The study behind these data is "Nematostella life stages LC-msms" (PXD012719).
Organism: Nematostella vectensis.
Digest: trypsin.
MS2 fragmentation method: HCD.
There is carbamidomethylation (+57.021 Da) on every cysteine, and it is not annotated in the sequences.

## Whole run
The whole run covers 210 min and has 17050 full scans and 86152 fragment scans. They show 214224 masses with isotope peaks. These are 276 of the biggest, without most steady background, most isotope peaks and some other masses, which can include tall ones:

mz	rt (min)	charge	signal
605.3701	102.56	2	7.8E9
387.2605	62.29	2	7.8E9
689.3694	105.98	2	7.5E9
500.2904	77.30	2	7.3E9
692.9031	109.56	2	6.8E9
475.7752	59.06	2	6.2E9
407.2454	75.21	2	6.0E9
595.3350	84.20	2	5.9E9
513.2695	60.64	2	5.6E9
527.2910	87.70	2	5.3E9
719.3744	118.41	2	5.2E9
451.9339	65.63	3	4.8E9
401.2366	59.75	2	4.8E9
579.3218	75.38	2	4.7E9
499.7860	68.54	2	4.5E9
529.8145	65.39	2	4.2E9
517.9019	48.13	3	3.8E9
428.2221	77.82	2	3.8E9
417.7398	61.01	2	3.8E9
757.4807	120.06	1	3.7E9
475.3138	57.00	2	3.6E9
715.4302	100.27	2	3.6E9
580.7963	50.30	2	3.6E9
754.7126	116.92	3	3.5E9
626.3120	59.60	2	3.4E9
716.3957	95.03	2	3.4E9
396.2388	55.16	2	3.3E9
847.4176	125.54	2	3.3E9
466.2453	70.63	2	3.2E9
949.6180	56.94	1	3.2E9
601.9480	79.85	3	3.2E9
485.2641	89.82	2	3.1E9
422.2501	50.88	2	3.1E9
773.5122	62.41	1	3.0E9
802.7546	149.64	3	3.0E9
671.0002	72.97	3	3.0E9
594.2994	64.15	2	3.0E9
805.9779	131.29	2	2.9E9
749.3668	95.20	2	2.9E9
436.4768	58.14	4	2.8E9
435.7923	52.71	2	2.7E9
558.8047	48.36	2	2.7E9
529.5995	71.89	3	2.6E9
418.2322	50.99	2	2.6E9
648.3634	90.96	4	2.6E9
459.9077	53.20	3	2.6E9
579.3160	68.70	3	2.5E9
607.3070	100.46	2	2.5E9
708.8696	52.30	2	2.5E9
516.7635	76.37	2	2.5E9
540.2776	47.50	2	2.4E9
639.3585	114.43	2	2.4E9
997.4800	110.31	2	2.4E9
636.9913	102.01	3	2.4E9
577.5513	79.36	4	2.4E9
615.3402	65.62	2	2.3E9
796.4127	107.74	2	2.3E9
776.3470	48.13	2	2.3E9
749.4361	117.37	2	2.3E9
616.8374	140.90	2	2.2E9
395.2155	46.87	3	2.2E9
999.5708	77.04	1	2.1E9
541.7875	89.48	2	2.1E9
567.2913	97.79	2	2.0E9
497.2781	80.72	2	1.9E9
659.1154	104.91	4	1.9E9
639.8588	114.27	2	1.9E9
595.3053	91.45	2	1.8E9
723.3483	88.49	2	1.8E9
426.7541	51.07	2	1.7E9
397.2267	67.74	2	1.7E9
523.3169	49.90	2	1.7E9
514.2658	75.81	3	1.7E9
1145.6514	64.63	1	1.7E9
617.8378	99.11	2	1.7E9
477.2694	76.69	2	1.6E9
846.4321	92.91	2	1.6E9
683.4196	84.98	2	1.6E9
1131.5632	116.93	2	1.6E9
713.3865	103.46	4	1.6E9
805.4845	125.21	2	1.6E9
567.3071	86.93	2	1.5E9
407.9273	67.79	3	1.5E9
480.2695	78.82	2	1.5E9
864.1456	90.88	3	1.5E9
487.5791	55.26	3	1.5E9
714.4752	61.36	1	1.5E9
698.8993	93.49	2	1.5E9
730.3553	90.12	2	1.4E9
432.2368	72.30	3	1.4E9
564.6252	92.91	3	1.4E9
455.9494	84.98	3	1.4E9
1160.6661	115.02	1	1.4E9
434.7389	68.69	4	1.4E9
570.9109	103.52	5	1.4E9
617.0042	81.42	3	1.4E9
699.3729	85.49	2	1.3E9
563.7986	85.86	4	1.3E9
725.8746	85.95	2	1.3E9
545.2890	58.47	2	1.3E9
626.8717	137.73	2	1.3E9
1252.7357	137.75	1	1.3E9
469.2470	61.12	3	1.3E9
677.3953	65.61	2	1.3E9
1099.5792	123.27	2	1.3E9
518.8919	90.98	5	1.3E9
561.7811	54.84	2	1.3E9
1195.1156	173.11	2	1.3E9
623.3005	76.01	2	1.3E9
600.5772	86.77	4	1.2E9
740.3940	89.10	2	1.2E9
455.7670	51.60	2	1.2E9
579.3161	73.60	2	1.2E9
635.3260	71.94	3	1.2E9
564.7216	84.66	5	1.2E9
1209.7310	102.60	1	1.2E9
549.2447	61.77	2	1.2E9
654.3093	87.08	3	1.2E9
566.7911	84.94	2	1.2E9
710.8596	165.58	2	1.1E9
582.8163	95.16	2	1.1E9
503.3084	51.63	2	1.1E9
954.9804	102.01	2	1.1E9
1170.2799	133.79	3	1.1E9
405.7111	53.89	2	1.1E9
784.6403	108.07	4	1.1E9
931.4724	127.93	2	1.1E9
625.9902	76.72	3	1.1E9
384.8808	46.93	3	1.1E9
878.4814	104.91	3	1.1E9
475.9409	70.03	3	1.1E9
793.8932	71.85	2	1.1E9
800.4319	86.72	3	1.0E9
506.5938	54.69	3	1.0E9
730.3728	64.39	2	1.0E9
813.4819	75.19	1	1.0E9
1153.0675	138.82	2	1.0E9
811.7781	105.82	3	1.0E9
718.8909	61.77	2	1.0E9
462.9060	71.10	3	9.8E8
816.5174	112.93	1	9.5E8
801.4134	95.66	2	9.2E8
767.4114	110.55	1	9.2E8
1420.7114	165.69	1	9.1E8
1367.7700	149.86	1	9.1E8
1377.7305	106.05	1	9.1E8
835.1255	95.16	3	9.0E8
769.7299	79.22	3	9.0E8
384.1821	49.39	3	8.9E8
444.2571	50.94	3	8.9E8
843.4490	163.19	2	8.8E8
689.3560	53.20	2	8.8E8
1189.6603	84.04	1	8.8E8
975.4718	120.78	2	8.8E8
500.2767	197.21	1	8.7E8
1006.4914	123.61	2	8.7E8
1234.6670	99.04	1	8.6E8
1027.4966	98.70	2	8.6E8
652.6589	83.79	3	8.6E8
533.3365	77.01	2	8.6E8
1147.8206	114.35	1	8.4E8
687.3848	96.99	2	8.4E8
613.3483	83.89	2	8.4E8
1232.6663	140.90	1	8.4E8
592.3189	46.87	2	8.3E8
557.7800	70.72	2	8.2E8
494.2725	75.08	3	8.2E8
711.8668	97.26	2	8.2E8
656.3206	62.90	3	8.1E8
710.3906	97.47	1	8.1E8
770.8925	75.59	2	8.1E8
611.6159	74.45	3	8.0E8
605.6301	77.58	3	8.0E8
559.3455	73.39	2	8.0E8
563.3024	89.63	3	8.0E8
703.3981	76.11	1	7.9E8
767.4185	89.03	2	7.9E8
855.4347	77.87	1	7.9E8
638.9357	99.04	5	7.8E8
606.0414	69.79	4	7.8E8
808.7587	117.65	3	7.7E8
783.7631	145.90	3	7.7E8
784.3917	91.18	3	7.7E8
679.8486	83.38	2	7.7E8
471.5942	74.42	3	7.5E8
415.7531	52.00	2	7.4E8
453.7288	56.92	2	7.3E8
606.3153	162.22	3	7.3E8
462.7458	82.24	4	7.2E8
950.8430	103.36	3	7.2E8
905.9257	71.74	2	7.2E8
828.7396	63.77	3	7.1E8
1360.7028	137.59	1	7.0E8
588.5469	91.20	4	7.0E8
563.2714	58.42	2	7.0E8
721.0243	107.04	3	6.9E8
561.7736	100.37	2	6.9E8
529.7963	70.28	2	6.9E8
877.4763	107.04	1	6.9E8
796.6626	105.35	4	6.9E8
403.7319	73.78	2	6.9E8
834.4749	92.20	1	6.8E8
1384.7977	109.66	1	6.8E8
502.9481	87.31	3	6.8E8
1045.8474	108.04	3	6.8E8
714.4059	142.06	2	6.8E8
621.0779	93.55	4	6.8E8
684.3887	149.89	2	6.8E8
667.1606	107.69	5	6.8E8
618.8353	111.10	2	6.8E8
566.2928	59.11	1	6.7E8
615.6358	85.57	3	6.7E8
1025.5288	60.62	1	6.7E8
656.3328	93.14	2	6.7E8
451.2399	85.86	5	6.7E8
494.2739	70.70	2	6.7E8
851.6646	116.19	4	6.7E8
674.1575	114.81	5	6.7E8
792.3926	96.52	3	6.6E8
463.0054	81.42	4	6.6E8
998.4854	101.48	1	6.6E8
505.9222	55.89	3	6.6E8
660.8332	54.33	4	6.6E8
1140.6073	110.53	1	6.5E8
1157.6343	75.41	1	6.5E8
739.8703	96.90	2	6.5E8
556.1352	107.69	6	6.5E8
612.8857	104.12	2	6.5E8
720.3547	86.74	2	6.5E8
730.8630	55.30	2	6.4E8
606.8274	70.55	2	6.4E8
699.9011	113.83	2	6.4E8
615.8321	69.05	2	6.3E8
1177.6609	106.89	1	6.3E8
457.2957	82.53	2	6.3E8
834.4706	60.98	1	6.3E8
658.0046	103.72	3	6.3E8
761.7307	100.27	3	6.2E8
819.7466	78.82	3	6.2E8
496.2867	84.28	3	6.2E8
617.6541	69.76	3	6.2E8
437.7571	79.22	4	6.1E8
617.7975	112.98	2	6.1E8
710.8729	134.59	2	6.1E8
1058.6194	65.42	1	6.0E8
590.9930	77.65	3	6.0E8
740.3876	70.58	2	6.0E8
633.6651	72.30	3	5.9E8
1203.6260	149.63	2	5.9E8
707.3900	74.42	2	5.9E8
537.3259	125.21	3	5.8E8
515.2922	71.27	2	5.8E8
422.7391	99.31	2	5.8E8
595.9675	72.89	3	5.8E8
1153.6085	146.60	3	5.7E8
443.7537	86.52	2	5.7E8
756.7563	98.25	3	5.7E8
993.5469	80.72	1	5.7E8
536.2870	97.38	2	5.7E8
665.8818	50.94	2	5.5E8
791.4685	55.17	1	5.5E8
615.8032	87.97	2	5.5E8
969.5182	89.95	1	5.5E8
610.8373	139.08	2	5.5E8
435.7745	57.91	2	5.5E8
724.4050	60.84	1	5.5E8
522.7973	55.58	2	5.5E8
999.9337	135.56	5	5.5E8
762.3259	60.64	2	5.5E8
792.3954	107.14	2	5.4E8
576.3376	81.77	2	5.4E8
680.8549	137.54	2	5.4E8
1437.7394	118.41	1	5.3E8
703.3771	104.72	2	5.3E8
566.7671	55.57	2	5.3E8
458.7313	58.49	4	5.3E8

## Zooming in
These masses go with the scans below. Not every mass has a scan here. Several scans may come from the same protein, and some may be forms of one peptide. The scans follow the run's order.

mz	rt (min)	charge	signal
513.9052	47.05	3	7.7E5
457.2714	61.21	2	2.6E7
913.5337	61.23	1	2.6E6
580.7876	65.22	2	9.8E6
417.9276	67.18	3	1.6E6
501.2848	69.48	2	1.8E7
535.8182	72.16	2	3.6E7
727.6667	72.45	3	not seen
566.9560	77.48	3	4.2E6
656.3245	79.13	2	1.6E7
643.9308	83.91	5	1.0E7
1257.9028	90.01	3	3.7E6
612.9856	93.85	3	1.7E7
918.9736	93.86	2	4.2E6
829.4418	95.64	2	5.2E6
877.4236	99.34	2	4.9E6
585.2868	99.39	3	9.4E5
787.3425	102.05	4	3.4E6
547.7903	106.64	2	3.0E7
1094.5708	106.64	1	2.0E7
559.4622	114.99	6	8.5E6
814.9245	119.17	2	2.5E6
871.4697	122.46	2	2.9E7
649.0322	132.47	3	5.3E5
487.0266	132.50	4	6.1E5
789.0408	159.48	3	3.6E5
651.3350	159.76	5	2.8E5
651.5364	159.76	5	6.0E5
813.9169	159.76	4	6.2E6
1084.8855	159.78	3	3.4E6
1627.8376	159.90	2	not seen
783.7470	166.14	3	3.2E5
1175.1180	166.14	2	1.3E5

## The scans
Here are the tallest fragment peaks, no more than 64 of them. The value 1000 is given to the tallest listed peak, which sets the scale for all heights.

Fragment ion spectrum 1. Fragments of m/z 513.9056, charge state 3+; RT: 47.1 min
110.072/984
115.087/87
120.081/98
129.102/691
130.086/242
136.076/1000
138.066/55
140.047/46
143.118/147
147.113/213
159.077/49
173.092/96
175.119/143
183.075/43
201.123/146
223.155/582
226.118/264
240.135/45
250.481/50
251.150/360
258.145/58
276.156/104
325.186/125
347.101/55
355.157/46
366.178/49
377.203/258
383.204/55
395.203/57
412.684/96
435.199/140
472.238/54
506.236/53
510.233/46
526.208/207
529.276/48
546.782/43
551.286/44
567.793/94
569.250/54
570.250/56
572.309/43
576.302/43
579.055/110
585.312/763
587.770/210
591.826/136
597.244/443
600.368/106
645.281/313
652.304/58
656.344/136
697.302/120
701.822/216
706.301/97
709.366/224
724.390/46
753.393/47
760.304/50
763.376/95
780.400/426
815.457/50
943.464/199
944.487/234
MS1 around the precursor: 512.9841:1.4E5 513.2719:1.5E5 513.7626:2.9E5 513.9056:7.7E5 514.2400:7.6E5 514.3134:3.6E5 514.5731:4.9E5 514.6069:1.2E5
Explained peaks: 110.07 imm. H | 129.10 y1-H2O | 130.09 y1-NH3 | 136.08 imm. Y | 147.11 y1 | 223.16 a2 | 251.15 b2 | 258.15 y2-H2O | 276.16 y2 | 347.10 internal DCA | 366.18 b3 | 472.24 y7 2+ | 526.21 b4 | 529.28 y4-NH3 | 569.25 a5 | 587.77 y9 2+ | 597.24 b5 | 645.28 y10 2+ | 697.30 b11 2+ | 701.82 y11 2+ | 709.37 y5 | 760.30 b6 | 763.38 y6-NH3 | 780.40 y6 | 943.46 y7
Sequence: HIDCAYAYRNEK
Estimated probability: 99%

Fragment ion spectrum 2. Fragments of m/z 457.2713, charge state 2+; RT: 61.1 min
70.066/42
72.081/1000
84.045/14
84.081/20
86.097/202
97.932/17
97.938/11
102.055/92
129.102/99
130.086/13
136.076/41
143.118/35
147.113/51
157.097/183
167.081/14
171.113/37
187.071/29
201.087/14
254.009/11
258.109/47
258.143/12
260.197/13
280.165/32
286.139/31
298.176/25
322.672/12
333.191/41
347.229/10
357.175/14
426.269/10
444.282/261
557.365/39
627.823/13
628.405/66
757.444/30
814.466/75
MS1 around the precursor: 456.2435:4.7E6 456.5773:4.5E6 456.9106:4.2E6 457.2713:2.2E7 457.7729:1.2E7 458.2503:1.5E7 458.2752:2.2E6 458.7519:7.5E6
Explained peaks: 70.07 imm. P | 72.08 imm. V | 84.05 imm. E-H2O | 84.08 imm. K-NH3 | 86.10 imm. L/I | 102.06 imm. E | 129.10 a2 | 130.09 y1-NH3 | 147.11 y1 | 157.10 b2 | 187.07 internal GE | 201.09 internal EA | 258.11 internal GEA | 258.14 a3 | 260.20 y2 | 280.17 internal LPS-H2O | 286.14 b3 | 298.18 internal LPS | 347.23 y3 | 357.18 b4 | 426.27 y4-H2O | 444.28 y4 | 557.37 y5 | 628.41 y6 | 757.44 y7 | 814.47 y8
Sequence: VGEALPSIK
Estimated probability: 99%

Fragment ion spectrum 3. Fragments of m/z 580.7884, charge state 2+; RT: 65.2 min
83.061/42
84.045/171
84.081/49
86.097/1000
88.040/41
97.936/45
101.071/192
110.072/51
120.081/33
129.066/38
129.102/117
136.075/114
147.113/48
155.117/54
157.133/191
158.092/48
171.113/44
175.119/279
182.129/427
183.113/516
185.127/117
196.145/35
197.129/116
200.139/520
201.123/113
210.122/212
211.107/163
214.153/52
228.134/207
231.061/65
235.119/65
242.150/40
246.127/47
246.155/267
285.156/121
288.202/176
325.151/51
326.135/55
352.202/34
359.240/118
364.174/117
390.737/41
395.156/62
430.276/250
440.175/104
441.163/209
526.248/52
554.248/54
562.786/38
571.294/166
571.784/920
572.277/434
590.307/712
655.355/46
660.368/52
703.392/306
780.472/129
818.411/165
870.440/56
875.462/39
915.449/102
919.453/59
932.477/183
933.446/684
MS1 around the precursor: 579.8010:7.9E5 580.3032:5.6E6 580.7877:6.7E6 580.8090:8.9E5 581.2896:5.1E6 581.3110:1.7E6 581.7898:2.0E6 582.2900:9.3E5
Explained peaks: 84.05 imm. Q-NH3 | 86.10 imm. L/I | 88.04 imm. D | 101.07 a1 | 157.13 internal AI-CO | 158.09 y1-NH3 | 175.12 y1 | 185.13 internal AI | 200.14 a2 | 210.12 b2-H2O | 211.11 b2-NH3 | 228.13 b2 | 231.06 internal DD | 246.16 y2 | 325.15 b3-H2O | 326.14 b3-NH3 | 352.20 y6 2+ | 359.24 y3 | 430.28 y4 | 440.18 b4-H2O | 441.16 b4-NH3 | 554.25 b5-NH3 | 571.78 precursor-H2O 2+ | 572.28 precursor-NH3 2+ | 590.31 y5 | 703.39 y6 | 818.41 y7 | 933.45 y8
Sequence: QVDDICAIAR
Estimated probability: 99%

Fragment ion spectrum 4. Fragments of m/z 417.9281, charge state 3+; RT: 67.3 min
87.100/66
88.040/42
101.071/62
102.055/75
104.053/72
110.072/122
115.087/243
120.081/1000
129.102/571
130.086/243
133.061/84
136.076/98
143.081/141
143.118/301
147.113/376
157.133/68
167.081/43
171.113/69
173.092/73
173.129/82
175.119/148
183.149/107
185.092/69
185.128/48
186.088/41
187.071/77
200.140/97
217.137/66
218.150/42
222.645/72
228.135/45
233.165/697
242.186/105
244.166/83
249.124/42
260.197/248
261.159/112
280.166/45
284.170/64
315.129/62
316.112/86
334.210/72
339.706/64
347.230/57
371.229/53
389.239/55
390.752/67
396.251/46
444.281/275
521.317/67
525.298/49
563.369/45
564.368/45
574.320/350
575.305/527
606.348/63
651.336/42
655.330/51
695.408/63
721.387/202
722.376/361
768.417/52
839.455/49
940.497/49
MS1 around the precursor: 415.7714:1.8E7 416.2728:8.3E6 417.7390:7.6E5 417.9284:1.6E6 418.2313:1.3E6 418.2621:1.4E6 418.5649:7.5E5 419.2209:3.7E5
Relative to scan 2, this peptide measures about 338.23 Da heavier. Recurring here: that scan's y1, y2, y3 and y4. Shifted by that mass: scan 2's b4 to 695.41 (b7 here).
Explained peaks: 102.06 imm. E | 129.10 y1-H2O | 130.09 y1-NH3 | 147.11 y1 | 183.15 a2 | 222.65 y4 2+ | 242.19 y2-H2O | 260.20 y2 | 347.23 y3 | 444.28 y4 | 521.32 y10 2+ | 695.41 b7
Sequence: PIKVGEALPSIK
Estimated probability: 99%
Probable second peptide in the scan: AAGITALNAWHK, 3+, precursor 418.23. Ions: 143.08 b2 | 284.17 y2 | 655.33 y5 | 768.42 y6 | 839.46 y7 | 940.50 y8

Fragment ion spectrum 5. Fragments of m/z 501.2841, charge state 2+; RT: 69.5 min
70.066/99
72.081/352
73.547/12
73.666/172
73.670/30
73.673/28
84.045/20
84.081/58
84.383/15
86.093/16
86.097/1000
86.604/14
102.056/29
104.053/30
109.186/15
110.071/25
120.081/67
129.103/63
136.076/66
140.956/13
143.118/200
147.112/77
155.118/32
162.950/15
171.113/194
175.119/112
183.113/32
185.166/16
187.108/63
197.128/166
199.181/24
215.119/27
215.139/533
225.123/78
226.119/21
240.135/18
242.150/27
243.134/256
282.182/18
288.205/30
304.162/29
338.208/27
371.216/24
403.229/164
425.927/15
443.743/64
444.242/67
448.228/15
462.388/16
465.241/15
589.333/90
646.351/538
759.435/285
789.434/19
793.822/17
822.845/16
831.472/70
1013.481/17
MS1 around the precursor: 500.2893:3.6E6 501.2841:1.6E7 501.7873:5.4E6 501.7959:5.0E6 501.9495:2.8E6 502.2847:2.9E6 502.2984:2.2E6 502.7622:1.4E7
Explained peaks: 72.08 imm. V | 84.05 imm. E-H2O | 86.10 imm. L/I | 102.06 a1 | 143.12 internal LG-CO | 171.11 internal LG | 175.12 y1 | 187.11 internal SV | 215.14 a2 | 225.12 b2-H2O | 243.13 b2 | 304.16 y2 | 338.21 b3-H2O | 371.22 y7-H2O 2+ | 403.23 y3 | 589.33 y5 | 646.35 y6 | 759.44 y7
Sequence: ELLGSVVER
Estimated probability: 99%

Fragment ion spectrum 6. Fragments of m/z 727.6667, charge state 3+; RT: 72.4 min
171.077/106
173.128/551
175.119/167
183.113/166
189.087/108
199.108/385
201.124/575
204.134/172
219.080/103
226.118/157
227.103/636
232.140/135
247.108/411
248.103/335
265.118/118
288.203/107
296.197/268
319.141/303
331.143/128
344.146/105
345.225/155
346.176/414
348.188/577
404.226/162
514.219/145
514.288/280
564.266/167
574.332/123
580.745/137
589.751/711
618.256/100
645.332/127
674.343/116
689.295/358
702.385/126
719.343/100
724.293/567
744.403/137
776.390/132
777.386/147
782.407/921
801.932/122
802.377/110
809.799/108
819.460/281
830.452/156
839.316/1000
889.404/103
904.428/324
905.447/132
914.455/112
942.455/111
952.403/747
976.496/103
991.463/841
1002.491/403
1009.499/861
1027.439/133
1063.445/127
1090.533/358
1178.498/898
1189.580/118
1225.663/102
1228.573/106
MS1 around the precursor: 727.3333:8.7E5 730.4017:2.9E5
Explained peaks: 173.13 a2 | 183.11 b2-H2O | 201.12 b2 | 204.13 y2 | 296.20 b3-H2O | 348.19 y4 | 564.27 y6 | 580.75 y11-H2O 2+ | 589.75 y11 2+ | 724.29 y7 | 839.32 y8 | 952.40 y9 | 1002.49 b9 | 1063.45 y10-H2O | 1178.50 y11 | 1228.57 b11
Sequence: LSIANKDMEPELDCTDGSGK at M+1
Estimated probability: 90%

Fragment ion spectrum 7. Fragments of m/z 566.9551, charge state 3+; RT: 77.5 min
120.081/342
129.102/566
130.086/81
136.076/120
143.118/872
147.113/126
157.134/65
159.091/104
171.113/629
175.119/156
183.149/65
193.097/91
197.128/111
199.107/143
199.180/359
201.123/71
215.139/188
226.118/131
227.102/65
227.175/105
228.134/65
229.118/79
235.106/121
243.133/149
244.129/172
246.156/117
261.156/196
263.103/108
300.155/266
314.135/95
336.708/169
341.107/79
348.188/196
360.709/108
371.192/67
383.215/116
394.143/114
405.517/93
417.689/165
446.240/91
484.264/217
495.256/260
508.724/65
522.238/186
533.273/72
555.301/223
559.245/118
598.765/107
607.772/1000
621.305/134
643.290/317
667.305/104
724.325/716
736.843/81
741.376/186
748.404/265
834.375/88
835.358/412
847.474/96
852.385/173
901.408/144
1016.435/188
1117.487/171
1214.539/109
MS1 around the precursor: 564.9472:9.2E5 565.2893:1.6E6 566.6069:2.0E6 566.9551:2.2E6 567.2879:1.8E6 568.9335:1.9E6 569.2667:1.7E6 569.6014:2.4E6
Explained peaks: 120.08 imm. F | 129.10 y1-H2O | 130.09 y1-NH3 | 147.11 y1 | 199.18 a2 | 227.18 b2 | 244.13 y2-NH3 | 261.16 y2 | 348.19 y3 | 394.14 internal DFM | 417.69 y8-H2O 2+ | 495.26 y4 | 522.24 internal KDFM | 667.31 y6 | 724.33 y7 | 736.84 y13 2+ | 748.40 b6 | 834.38 y8-H2O | 835.36 y8-NH3 | 847.47 b7 | 852.39 y8
Sequence: IIKDFMVQGGDFSNK
Estimated probability: 99%
Probable second peptide in the scan: GLELAPTDCWATHAR, 3+, precursor 566.61. Ions: 171.11 b2 | 175.12 y1 | 246.16 y2 | 300.16 b3 | 383.22 y3 | 484.26 y4 | 555.30 y5 | 741.38 y6 | 901.41 y7 | 1016.44 y8 | 1117.49 y9 | 1214.54 y10

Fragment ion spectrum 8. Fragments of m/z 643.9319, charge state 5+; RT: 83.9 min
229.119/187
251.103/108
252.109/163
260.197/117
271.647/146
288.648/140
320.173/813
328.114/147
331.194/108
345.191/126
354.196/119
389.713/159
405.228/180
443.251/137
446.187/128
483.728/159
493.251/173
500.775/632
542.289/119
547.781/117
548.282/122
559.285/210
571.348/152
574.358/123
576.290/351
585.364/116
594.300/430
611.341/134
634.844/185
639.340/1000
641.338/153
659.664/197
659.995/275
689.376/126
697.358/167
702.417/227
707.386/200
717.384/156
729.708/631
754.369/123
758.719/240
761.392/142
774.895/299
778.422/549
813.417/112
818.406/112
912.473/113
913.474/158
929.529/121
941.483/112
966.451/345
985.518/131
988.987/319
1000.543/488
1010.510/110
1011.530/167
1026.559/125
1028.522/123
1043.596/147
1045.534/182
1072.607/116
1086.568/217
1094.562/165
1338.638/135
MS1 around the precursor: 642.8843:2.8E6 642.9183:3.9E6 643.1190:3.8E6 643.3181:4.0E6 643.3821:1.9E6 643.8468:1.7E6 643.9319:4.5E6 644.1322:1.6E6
Explained peaks: 229.12 internal LD | 251.10 internal YS | 252.11 b2 | 271.65 y4 2+ | 288.65 b5-H2O 2+ | 320.17 y5 2+ | 328.11 internal PDD | 345.19 b6-H2O 2+ | 354.20 b6 2+ | 389.71 b7 2+ | 405.23 y3 | 483.73 y8 2+ | 493.25 b4 | 542.29 y4 | 547.78 y9 2+ | 548.28 y9 2+ 13C | 576.29 b5-H2O | 594.30 b5 | 639.34 y5 | 659.66 y17 3+ | 660.00 y17 3+ 13C | 689.38 b6-H2O | 697.36 y18 3+ | 707.39 b6 | 729.71 y19 3+ | 754.37 y6 | 758.72 y20 3+ | 761.39 b7-NH3 | 778.42 b7 | 941.48 b8 | 966.45 y8 | 988.99 y17 2+ | 1010.51 b9-H2O | 1028.52 b9 | 1045.53 y18 2+
Sequence: HNIQTIAYSPLGSLDRPWAKPDDPHVMR at M+1
Estimated probability: 99%

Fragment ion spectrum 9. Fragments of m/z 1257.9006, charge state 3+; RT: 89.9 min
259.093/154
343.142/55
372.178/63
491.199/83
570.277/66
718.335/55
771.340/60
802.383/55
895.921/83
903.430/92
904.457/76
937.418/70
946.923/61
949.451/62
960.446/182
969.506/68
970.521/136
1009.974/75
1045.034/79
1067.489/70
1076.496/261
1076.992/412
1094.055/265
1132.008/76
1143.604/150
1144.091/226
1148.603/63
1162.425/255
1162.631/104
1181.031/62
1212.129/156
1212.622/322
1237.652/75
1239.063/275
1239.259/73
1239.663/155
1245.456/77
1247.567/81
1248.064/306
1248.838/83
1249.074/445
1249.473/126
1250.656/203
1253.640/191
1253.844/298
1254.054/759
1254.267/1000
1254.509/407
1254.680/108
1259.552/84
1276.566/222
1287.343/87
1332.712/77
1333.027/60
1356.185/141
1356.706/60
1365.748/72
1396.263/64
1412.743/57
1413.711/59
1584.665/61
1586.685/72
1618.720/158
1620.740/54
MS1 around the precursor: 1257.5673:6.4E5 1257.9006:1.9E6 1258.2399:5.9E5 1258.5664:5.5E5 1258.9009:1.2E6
Explained peaks: nothing assigned
Sequence: unknown

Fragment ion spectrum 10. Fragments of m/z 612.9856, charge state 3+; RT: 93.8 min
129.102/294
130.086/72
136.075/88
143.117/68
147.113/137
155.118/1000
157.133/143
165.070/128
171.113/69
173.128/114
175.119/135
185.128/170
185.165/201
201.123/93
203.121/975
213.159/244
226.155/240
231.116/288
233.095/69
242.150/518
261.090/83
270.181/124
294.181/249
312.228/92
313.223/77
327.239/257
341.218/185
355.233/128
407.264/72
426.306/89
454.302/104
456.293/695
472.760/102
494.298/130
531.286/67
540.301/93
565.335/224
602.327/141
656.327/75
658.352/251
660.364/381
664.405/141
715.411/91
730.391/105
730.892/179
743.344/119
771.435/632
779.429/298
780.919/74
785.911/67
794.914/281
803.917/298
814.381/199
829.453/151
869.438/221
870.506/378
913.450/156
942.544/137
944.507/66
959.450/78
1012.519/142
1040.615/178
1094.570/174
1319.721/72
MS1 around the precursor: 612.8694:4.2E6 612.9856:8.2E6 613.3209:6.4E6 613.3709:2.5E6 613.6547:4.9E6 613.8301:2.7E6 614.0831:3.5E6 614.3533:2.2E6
Explained peaks: 129.10 y1-H2O | 130.09 y1-NH3 | 147.11 y1 | 203.12 a2 | 231.12 b2 | 294.18 y2 | 407.26 y3 | 494.30 y4 | 565.34 y5 | 656.33 internal PKDTVD | 660.36 y12 2+ | 664.41 y6 | 730.39 y14-H2O 2+ | 730.89 y14-NH3 2+ | 779.43 y7 | 794.91 y15-H2O 2+ | 803.92 y15 2+ | 869.44 y16 2+ | 959.45 b9 | 1094.57 y10 | 1319.72 y12
Sequence: VMEGTPKDTVDVASLFK
Estimated probability: 99%
Probable second peptide in the scan: IAGLVLSDPALR, 2+, precursor 612.87. Ions: 175.12 y1 | 185.13 b2 | 242.15 b3 | 355.23 b4 | 454.30 b5 | 456.29 y4 | 658.35 y6 | 771.44 y7 | 870.51 y8 | 1040.62 y10

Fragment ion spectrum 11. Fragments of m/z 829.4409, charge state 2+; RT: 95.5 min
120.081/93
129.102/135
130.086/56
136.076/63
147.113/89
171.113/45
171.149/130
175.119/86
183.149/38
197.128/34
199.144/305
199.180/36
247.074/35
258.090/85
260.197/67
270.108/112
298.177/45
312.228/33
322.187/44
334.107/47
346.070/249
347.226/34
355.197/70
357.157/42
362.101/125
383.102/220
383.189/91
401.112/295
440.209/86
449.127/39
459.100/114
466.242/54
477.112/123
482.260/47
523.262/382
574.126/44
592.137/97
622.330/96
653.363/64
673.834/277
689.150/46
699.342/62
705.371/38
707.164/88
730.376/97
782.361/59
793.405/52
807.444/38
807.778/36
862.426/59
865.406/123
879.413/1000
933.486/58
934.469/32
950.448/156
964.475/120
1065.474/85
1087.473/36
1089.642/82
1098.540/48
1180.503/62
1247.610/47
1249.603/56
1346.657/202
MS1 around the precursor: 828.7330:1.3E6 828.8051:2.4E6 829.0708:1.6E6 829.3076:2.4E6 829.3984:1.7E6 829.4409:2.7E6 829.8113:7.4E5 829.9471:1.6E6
Explained peaks: 129.10 y1-H2O | 130.09 y1-NH3 | 147.11 y1 | 171.15 a2 | 199.14 b2 | 260.20 y2 | 270.11 internal PGD | 312.23 b3 | 383.19 internal LPGD | 482.26 internal PGDIV | 673.83 y12 2+ | 705.37 y6 | 730.38 y13 2+ | 865.41 y7 | 964.48 y8 | 1249.60 y11 | 1346.66 y12
Sequence: VVLPGDIVCTTQDLK
Estimated probability: 90%

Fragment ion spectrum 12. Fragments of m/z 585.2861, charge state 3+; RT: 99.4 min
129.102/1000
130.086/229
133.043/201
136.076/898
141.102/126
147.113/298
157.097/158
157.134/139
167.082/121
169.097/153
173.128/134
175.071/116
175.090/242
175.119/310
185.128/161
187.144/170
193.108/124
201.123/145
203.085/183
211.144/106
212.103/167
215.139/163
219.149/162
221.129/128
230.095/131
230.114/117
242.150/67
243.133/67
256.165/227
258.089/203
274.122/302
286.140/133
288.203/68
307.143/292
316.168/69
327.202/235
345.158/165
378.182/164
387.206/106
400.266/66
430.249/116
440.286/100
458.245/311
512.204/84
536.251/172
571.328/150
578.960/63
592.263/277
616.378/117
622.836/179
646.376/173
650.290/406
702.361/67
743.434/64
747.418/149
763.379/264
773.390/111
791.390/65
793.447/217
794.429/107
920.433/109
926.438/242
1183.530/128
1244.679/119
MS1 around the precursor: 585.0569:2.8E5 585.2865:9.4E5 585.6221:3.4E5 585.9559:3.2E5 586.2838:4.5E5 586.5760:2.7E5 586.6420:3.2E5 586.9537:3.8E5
Explained peaks: 129.10 y1-H2O | 130.09 y1-NH3 | 133.04 imm. C(cam) | 136.08 imm. Y | 147.11 y1 | 175.09 a2 | 203.09 b2 | 212.10 internal SAA-H2O | 230.11 internal SAA | 256.17 internal AAI | 274.12 b3 | 307.14 y2 | 327.20 internal AAIA | 378.18 y3 | 387.21 b4 | 430.25 a5 | 458.25 b5 | 536.25 y5 | 571.33 b6 | 592.26 y10 2+ | 650.29 y6 | 763.38 y7 | 926.44 y8 | 1183.53 y10
Sequence: MAAIALPCYLNSAACK
Estimated probability: 99%

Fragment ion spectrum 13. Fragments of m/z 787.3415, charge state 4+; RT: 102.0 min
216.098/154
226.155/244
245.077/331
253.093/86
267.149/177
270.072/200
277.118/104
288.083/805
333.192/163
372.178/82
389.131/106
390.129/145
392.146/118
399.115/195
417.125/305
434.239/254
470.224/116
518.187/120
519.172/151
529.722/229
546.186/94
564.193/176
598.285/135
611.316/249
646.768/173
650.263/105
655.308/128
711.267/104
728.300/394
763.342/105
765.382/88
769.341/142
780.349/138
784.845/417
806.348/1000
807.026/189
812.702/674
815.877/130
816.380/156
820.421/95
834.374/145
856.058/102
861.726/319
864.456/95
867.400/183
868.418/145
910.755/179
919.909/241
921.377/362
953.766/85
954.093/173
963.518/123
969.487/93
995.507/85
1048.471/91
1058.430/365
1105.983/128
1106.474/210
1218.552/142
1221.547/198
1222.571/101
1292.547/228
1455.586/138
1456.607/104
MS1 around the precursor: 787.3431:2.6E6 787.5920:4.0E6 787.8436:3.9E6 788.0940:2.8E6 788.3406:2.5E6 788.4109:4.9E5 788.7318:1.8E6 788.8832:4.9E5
Explained peaks: 226.16 internal PK | 245.08 internal DE | 253.09 internal HD | 270.07 b3-H2O | 277.12 internal EF | 288.08 b3 | 333.19 y2 | 389.13 a4 | 392.15 internal DEF | 399.12 b4-H2O | 417.13 b4 | 434.24 y3 | 470.22 internal PKDE | 529.72 y8 2+ | 546.19 b5-H2O | 564.19 b5 | 598.29 internal PKDEQ | 646.77 y10 2+ | 655.31 internal PKDEQG | 711.27 b6 | 728.30 y11 2+ | 780.35 y19 3+ | 784.85 y12 2+ | 806.35 y6 | 812.70 y20 3+ | 834.37 y13 2+ | 861.73 y21 3+ | 910.76 y22 3+ | 919.91 y15 2+ | 921.38 y7 | 953.77 y23 3+ | 954.09 y23 3+ 13C | 1048.47 y17 2+ | 1058.43 y8 | 1105.98 y18 2+ | 1218.55 y20 2+ | 1292.55 y10 | 1455.59 y11
Sequence: DGDEFFPKDEQGNVLYAYHDPCDTWK
Estimated probability: 99%

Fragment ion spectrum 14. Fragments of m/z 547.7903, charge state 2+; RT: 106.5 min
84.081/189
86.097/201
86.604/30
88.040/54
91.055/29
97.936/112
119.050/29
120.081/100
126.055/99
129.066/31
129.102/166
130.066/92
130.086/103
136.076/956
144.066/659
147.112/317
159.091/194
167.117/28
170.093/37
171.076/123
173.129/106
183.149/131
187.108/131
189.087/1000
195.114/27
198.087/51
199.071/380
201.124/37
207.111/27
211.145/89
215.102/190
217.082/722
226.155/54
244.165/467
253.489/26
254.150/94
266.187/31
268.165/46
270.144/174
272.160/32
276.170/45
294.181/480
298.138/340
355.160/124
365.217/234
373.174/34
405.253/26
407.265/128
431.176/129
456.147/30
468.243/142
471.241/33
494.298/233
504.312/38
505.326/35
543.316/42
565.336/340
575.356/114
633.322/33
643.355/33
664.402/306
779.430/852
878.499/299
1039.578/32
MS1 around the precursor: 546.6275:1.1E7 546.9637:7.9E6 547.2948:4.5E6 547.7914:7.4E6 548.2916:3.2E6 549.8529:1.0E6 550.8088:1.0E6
Compared with scan 10, the neutral mass is about 742.37 Da lighter. The peaks in common include that scan's y1, y2, y3, y4, y5, y6 and y7. Moved by the same mass: that scan's b9 to 217.08 (b2 here).
Explained peaks: 84.08 imm. K-NH3 | 86.10 imm. L/I | 88.04 a1 | 120.08 imm. F | 129.10 y1-H2O | 130.09 y1-NH3 | 147.11 y1 | 173.13 internal TV-CO | 187.11 internal VD-CO | 189.09 a2 | 199.07 b2-H2O | 201.12 internal TV | 215.10 internal VD | 217.08 b2 | 254.15 internal ASL-H2O | 272.16 internal ASL | 276.17 y2-H2O | 294.18 y2 | 298.14 b3-H2O | 373.17 internal DVAS | 407.27 y3 | 431.18 b4 | 494.30 y4 | 565.34 y5 | 664.40 y6 | 779.43 y7 | 878.50 y8
Sequence: DTVDVASLFK
Estimated probability: 99%

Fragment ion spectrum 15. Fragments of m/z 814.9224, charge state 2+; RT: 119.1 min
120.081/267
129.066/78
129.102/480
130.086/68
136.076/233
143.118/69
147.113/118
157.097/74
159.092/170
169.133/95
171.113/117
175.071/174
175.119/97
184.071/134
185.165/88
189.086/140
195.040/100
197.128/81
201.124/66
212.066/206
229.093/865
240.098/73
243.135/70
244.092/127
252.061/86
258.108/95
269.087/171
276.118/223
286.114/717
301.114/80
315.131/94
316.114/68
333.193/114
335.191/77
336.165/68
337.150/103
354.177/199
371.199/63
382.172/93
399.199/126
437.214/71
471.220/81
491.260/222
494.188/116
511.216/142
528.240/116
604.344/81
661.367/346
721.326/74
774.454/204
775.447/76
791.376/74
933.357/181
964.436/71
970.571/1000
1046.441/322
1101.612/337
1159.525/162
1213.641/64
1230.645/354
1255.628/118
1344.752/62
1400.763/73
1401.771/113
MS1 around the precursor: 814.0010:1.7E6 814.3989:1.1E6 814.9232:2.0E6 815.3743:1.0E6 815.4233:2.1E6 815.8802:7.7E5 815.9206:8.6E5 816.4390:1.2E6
Explained peaks: 129.10 y1-H2O | 130.09 y1-NH3 | 143.12 internal GL-CO | 147.11 y1 | 159.09 imm. W | 169.13 internal PV-CO | 171.11 internal GL | 197.13 internal PV | 212.07 b2-NH3 | 229.09 b2 | 243.14 internal LE | 269.09 b3-NH3 | 286.11 b3 | 333.19 y2 | 382.17 b4-NH3 | 399.20 b4 | 491.26 y4 | 511.22 b5-NH3 | 528.24 b5 | 604.34 y5 | 661.37 y6 | 774.45 y7 | 970.57 y9 | 1101.61 y10 | 1230.65 y11 | 1400.76 y13 | 1401.77 y13 13C
Sequence: NNGLEMPVLGLGTWK
Estimated probability: 99%

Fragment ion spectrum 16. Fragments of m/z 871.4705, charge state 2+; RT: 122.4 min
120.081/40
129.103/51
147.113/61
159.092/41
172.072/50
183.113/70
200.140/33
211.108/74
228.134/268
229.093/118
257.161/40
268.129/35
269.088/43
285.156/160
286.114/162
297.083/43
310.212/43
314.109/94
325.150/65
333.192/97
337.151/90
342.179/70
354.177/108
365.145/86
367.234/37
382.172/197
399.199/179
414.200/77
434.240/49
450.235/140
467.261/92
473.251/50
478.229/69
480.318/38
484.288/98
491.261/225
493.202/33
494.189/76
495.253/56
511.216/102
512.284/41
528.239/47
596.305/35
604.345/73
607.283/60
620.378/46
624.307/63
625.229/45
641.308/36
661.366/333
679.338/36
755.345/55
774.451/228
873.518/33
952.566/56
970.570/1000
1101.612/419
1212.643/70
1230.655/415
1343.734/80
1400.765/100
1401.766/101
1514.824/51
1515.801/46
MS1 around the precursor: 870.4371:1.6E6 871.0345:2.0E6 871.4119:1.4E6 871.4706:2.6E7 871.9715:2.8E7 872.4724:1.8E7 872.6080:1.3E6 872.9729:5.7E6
Compared with scan 15, the neutral mass is about 113.10 Da heavier. Recurring here: scan 15's y4, y5, y6, y7, y9, y10, y11 and y13. Moved by the same mass: that scan's b4 to 512.28 (b5 here).
Explained peaks: 129.10 y1-H2O | 147.11 y1 | 159.09 imm. W | 172.07 internal NG | 200.14 a2 | 211.11 b2-NH3 | 228.13 b2 | 229.09 internal NN | 285.16 internal NGL | 286.11 internal NNG | 310.21 internal PVL | 325.15 b3-NH3 | 333.19 y2 | 342.18 b3 | 367.23 internal PVLG | 382.17 b4-NH3 | 399.20 b4 | 414.20 internal NGLE | 434.24 y3 | 473.25 y4-H2O | 480.32 internal PVLGL | 484.29 a5 | 491.26 y4 | 495.25 b5-NH3 | 512.28 b5 | 604.35 y5 | 661.37 y6 | 755.35 b7-NH3 | 774.45 y7 | 873.52 y8 | 952.57 y9-H2O | 970.57 y9 | 1101.61 y10 | 1212.64 y11-H2O | 1230.66 y11 | 1343.73 y12 | 1400.77 y13 | 1401.77 y13 13C
Sequence: LNNGLEMPVLGLGTWK
Estimated probability: 99%

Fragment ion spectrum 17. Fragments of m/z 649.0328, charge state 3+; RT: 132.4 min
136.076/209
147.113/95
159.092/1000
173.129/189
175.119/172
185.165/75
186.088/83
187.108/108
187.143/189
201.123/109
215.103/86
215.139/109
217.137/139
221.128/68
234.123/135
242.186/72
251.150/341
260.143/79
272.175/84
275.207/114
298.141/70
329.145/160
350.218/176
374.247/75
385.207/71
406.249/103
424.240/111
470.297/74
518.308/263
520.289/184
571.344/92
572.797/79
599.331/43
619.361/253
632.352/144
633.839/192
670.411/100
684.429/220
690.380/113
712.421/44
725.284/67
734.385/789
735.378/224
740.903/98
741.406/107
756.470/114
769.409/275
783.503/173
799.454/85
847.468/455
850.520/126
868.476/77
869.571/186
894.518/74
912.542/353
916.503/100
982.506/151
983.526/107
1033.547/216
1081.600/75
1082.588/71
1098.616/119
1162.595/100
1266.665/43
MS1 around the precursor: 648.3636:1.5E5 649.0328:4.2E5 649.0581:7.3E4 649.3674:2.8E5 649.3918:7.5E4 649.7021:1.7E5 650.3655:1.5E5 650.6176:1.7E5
Explained peaks: 147.11 y1 | 159.09 imm. W | 173.13 a2 | 187.11 internal DV-CO | 201.12 b2 | 215.10 internal DV | 242.19 internal LK | 260.14 internal MK | 275.21 y2 | 329.15 internal DVN | 406.25 y3 | 424.24 y7 2+ | 470.30 internal KELV | 520.29 y4 | 571.34 b5 | 572.80 y9-H2O 2+ | 619.36 y5 | 684.43 b6 | 734.39 y6 | 783.50 b7 | 847.47 y7 | 894.52 b8-H2O | 912.54 b8 | 916.50 y15 2+ | 1033.55 y8 | 1081.60 b9-NH3 | 1098.62 b9 | 1162.60 y9
Sequence: ISLKELVEWIDVNMKK
Estimated probability: 99%

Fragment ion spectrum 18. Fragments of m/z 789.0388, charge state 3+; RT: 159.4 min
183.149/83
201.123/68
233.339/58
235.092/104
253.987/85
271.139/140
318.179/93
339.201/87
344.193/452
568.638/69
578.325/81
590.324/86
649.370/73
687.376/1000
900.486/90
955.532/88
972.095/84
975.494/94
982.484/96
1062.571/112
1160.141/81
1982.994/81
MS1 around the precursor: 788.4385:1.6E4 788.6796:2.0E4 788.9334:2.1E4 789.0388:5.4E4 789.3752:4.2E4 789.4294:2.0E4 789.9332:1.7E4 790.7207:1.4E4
Explained peaks: 318.18 y3 | 578.33 y5 | 649.37 y6 | 982.48 y9
Sequence: YVFPLDDMAAVCGFEAFINGK at M+1
Estimated probability: 60%

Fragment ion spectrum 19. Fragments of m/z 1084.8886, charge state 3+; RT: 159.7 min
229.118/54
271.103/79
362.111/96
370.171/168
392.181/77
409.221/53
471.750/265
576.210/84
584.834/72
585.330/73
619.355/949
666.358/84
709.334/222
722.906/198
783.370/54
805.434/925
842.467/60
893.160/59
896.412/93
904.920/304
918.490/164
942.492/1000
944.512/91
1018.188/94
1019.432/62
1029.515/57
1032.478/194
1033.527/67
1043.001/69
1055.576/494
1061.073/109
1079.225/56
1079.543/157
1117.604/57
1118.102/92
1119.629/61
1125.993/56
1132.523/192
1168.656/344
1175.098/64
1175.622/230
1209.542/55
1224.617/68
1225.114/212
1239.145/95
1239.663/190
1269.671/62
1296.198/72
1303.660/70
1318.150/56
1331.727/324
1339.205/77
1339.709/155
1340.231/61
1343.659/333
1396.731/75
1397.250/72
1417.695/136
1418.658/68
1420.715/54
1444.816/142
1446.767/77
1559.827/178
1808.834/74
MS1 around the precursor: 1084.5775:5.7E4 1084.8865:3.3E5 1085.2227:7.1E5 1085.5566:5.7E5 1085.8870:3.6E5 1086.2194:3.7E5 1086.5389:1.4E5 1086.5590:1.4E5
Explained peaks: 229.12 internal DL | 362.11 b3 | 392.18 internal LDY | 409.22 y3 | 471.75 y7 2+ | 576.21 b5 | 584.83 y9 2+ | 585.33 y9 2+ 13C | 619.36 y5 | 666.36 y10 2+ | 709.33 b13 2+ | 722.91 y11 2+ | 805.43 y6 | 896.41 b16-NH3 2+ | 904.92 b16 2+ | 918.49 y14 2+ | 942.49 y7 | 1019.43 b9 | 1043.00 b18 2+ | 1055.58 y8 | 1061.07 y17 2+ | 1079.23 precursor-NH3 3+ | 1117.60 y18 2+ | 1118.10 y18 2+ 13C | 1132.52 b10 | 1168.66 y9 | 1175.10 y19 2+ | 1224.62 b21 2+ | 1239.15 y20 2+ | 1331.73 y10 | 1339.21 y22 2+ | 1339.71 y22 2+ 13C | 1396.73 y23 2+ | 1444.82 y11 | 1559.83 y12 | 1808.83 b16
Sequence: SNCVDSLKDLGLDYLDLYLIHWPLSFR
Estimated probability: 99%

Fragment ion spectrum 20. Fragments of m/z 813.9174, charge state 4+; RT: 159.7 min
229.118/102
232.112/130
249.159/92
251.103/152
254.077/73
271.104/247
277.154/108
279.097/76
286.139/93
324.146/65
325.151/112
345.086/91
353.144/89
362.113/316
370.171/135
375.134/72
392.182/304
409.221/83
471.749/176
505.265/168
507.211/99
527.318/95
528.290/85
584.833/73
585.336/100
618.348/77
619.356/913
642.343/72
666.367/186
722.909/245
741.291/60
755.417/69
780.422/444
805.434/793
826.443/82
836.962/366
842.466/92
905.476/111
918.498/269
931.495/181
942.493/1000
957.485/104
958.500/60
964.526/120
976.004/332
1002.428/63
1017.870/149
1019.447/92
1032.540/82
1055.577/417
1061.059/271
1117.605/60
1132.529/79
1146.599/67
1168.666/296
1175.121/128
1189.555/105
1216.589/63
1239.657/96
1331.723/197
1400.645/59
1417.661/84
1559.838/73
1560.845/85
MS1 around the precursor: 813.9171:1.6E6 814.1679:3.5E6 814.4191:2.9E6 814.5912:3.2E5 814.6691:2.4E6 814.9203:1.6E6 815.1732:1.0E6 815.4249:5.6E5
Same neutral mass as scan 19, in a different charge state and at about the same time. The peaks in common include that scan's y10, y10 2+, y11 2+, y12, y14 2+, y17 2+, y18 2+ and y19 2+.
Explained peaks: 229.12 internal DL | 249.16 internal YL-CO | 251.10 internal DY-CO | 277.15 internal YL | 279.10 internal DY | 286.14 internal DLG | 324.15 internal HW | 345.09 b3-NH3 | 362.11 b3 | 375.13 internal CVD | 392.18 internal LDY | 409.22 y3 | 471.75 y7 2+ | 505.27 internal LDYL | 507.21 internal DYLD | 528.29 y8 2+ | 584.83 y9 2+ | 585.34 y9 2+ 13C | 619.36 y5 | 666.37 y10 2+ | 722.91 y11 2+ | 780.42 y12 2+ | 805.43 y6 | 826.44 y20 3+ | 836.96 y13 2+ | 918.50 y14 2+ | 931.50 y23 3+ | 942.49 y7 | 964.53 y24 3+ | 976.00 y15 2+ | 1002.43 b9-NH3 | 1017.87 y25 3+ | 1019.45 b9 | 1032.54 y16 2+ | 1055.58 y8 | 1061.06 y17 2+ | 1117.61 y18 2+ | 1132.53 b10 | 1168.67 y9 | 1175.12 y19 2+ | 1189.56 b11 | 1331.72 y10 | 1400.65 b13-NH3 | 1417.66 b13 | 1559.84 y12 | 1560.85 y12 13C
Sequence: SNCVDSLKDLGLDYLDLYLIHWPLSFR
Estimated probability: 99%

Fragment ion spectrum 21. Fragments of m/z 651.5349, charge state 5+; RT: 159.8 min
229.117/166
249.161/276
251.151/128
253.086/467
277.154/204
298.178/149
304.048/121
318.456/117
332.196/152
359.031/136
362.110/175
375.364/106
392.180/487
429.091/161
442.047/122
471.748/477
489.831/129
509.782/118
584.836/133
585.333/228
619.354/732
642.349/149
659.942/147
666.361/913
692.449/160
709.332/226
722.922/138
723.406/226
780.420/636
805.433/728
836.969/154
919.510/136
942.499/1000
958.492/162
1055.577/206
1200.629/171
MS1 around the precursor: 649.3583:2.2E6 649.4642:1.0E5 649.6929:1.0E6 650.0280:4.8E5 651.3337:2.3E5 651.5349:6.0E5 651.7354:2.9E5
Explained peaks: 229.12 internal DL | 249.16 internal YL-CO | 251.15 internal IH | 277.15 internal YL | 298.18 internal PLS | 362.11 b3 | 392.18 internal LDY | 471.75 y7 2+ | 584.84 y9 2+ | 585.33 y9 2+ 13C | 619.35 y5 | 666.36 y10 2+ | 709.33 b13 2+ | 722.92 y11 2+ | 780.42 y12 2+ | 805.43 y6 | 836.97 y13 2+ | 942.50 y7 | 1055.58 y8
Sequence: SNCVDSLKDLGLDYLDLYLIHWPLSFR at M+1
Estimated probability: 90%

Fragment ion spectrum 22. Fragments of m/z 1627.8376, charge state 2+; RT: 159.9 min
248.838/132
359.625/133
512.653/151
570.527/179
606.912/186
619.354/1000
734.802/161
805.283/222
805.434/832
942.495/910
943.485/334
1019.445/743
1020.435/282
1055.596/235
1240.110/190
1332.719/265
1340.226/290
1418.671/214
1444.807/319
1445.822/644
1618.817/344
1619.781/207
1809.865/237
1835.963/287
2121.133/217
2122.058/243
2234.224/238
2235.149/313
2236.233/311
Explained peaks: 619.35 y5 | 805.43 y6 | 942.50 y7 | 1019.45 b9 | 1055.60 y8 | 1444.81 y11 | 1445.82 y11 13C | 1835.96 y14 | 2121.13 y17 | 2234.22 y18
Sequence: SNCVDSLKDLGLDYLDLYLIHWPLSFR at M+2
Estimated probability: 85%

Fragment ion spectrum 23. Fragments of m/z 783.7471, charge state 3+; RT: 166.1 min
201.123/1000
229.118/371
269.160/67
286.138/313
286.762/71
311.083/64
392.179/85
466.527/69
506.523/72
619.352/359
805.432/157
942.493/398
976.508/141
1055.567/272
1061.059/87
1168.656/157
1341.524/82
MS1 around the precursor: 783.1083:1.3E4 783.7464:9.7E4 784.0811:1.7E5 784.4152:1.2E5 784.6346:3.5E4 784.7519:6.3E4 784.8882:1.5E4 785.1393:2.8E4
Compared with scan 20, the neutral mass is about 903.42 Da lighter. The peaks in common include that scan's y5, y6, y7, y8, y9 and y17 2+. Shifted by that mass: that scan's b11 to 286.14 (b3 here).
Explained peaks: 201.12 a2 | 229.12 b2 | 286.14 b3 | 392.18 internal LDY | 619.35 y5 | 805.43 y6 | 942.49 y7 | 1055.57 y8 | 1061.06 y17 2+ | 1168.66 y9
Sequence: DLGLDYLDLYLIHWPLSFR
Estimated probability: 90%

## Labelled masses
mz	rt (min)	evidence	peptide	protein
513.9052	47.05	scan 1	HIDCAYAYRNEK	NADP-dependent oxidoreductase domain-containing protein (A7RTW5)
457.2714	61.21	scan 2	VGEALPSIK	Peroxiredoxin-5 (A7SG98)
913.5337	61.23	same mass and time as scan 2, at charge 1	VGEALPSIK	Peroxiredoxin-5 (A7SG98)
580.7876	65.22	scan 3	QVDDICAIAR	NADP-dependent oxidoreductase domain-containing protein (A7RTW5)
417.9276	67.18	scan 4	PIKVGEALPSIK	Peroxiredoxin-5 (A7SG98)
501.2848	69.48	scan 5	ELLGSVVER	NADP-dependent oxidoreductase domain-containing protein (A7RTW5)
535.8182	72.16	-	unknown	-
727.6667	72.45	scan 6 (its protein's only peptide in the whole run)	LSIANKDMEPELDCTDGSGK at M+1	Exosome complex component RRP40 (A7SJP6) (rests on one peptide)
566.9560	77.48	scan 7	IIKDFMVQGGDFSNK	Peptidyl-prolyl cis-trans isomerase D (A7S3C4)
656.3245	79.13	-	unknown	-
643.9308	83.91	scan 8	HNIQTIAYSPLGSLDRPWAKPDDPHVMR at M+1	NADP-dependent oxidoreductase domain-containing protein (A7RTW5)
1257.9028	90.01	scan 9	unknown	-
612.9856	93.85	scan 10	VMEGTPKDTVDVASLFK	Peroxiredoxin-5 (A7SG98)
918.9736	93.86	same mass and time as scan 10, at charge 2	VMEGTPKDTVDVASLFK	Peroxiredoxin-5 (A7SG98)
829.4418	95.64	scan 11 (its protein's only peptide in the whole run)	VVLPGDIVCTTQDLK	Exosome complex component RRP40 (A7SJP6) (rests on one peptide)
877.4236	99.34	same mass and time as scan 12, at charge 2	MAAIALPCYLNSAACK	Peptidyl-prolyl cis-trans isomerase D (A7S3C4)
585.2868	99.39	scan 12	MAAIALPCYLNSAACK	Peptidyl-prolyl cis-trans isomerase D (A7S3C4)
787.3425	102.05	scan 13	DGDEFFPKDEQGNVLYAYHDPCDTWK	NADP-dependent oxidoreductase domain-containing protein (A7RTW5)
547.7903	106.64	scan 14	DTVDVASLFK	Peroxiredoxin-5 (A7SG98)
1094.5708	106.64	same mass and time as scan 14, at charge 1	DTVDVASLFK	Peroxiredoxin-5 (A7SG98)
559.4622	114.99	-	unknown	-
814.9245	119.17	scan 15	NNGLEMPVLGLGTWK	NADP-dependent oxidoreductase domain-containing protein (A7RTW5)
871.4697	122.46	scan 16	LNNGLEMPVLGLGTWK	NADP-dependent oxidoreductase domain-containing protein (A7RTW5)
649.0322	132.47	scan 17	ISLKELVEWIDVNMKK	Reticulocalbin-3 (A7SYP9)
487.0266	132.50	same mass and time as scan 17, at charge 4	ISLKELVEWIDVNMKK	Reticulocalbin-3 (A7SYP9)
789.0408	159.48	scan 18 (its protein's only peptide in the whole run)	YVFPLDDMAAVCGFEAFINGK at M+1 (uncertain)	Poly [ADP-ribose] polymerase (A7RPC2), if the peptide is right (rests on one peptide)
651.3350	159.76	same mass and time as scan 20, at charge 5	SNCVDSLKDLGLDYLDLYLIHWPLSFR	NADP-dependent oxidoreductase domain-containing protein (A7RTW5)
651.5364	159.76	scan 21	SNCVDSLKDLGLDYLDLYLIHWPLSFR at M+1	NADP-dependent oxidoreductase domain-containing protein (A7RTW5)
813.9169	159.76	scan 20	SNCVDSLKDLGLDYLDLYLIHWPLSFR	NADP-dependent oxidoreductase domain-containing protein (A7RTW5)
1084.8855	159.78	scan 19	SNCVDSLKDLGLDYLDLYLIHWPLSFR	NADP-dependent oxidoreductase domain-containing protein (A7RTW5)
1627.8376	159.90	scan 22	SNCVDSLKDLGLDYLDLYLIHWPLSFR at M+2	NADP-dependent oxidoreductase domain-containing protein (A7RTW5)
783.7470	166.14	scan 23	DLGLDYLDLYLIHWPLSFR	NADP-dependent oxidoreductase domain-containing protein (A7RTW5)
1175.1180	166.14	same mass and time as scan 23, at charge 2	DLGLDYLDLYLIHWPLSFR	NADP-dependent oxidoreductase domain-containing protein (A7RTW5)

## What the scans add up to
- Scans 1, 3, 5, 8, 13, 15, 16, 19, 20, 21, 22 and 23: 9 peptides of NADP-dependent oxidoreductase domain-containing protein (NEMVEDRAFT_v1g181888, A7RTW5). These scans cover residues 6-21, 41-52, 60-68, 89-141, 164-173 and 199-226 of its 322 residues.
- Scans 2, 4, 10 and 14: 4 peptides of Peroxiredoxin-5 (NEMVEDRAFT_v1g211830, A7SG98). These scans cover residues 2-30 of its 159 residues.
- Scans 6 and 11: 2 peptides of Exosome complex component RRP40 (NEMVEDRAFT_v1g120763, A7SJP6). These scans cover residues 11-25 and 131-150 of its 240 residues.
- Scans 7 and 12: 2 peptides of Peptidyl-prolyl cis-trans isomerase D (NEMVEDRAFT_v1g103092, A7S3C4). These scans cover residues 76-90 and 268-283 of its 370 residues.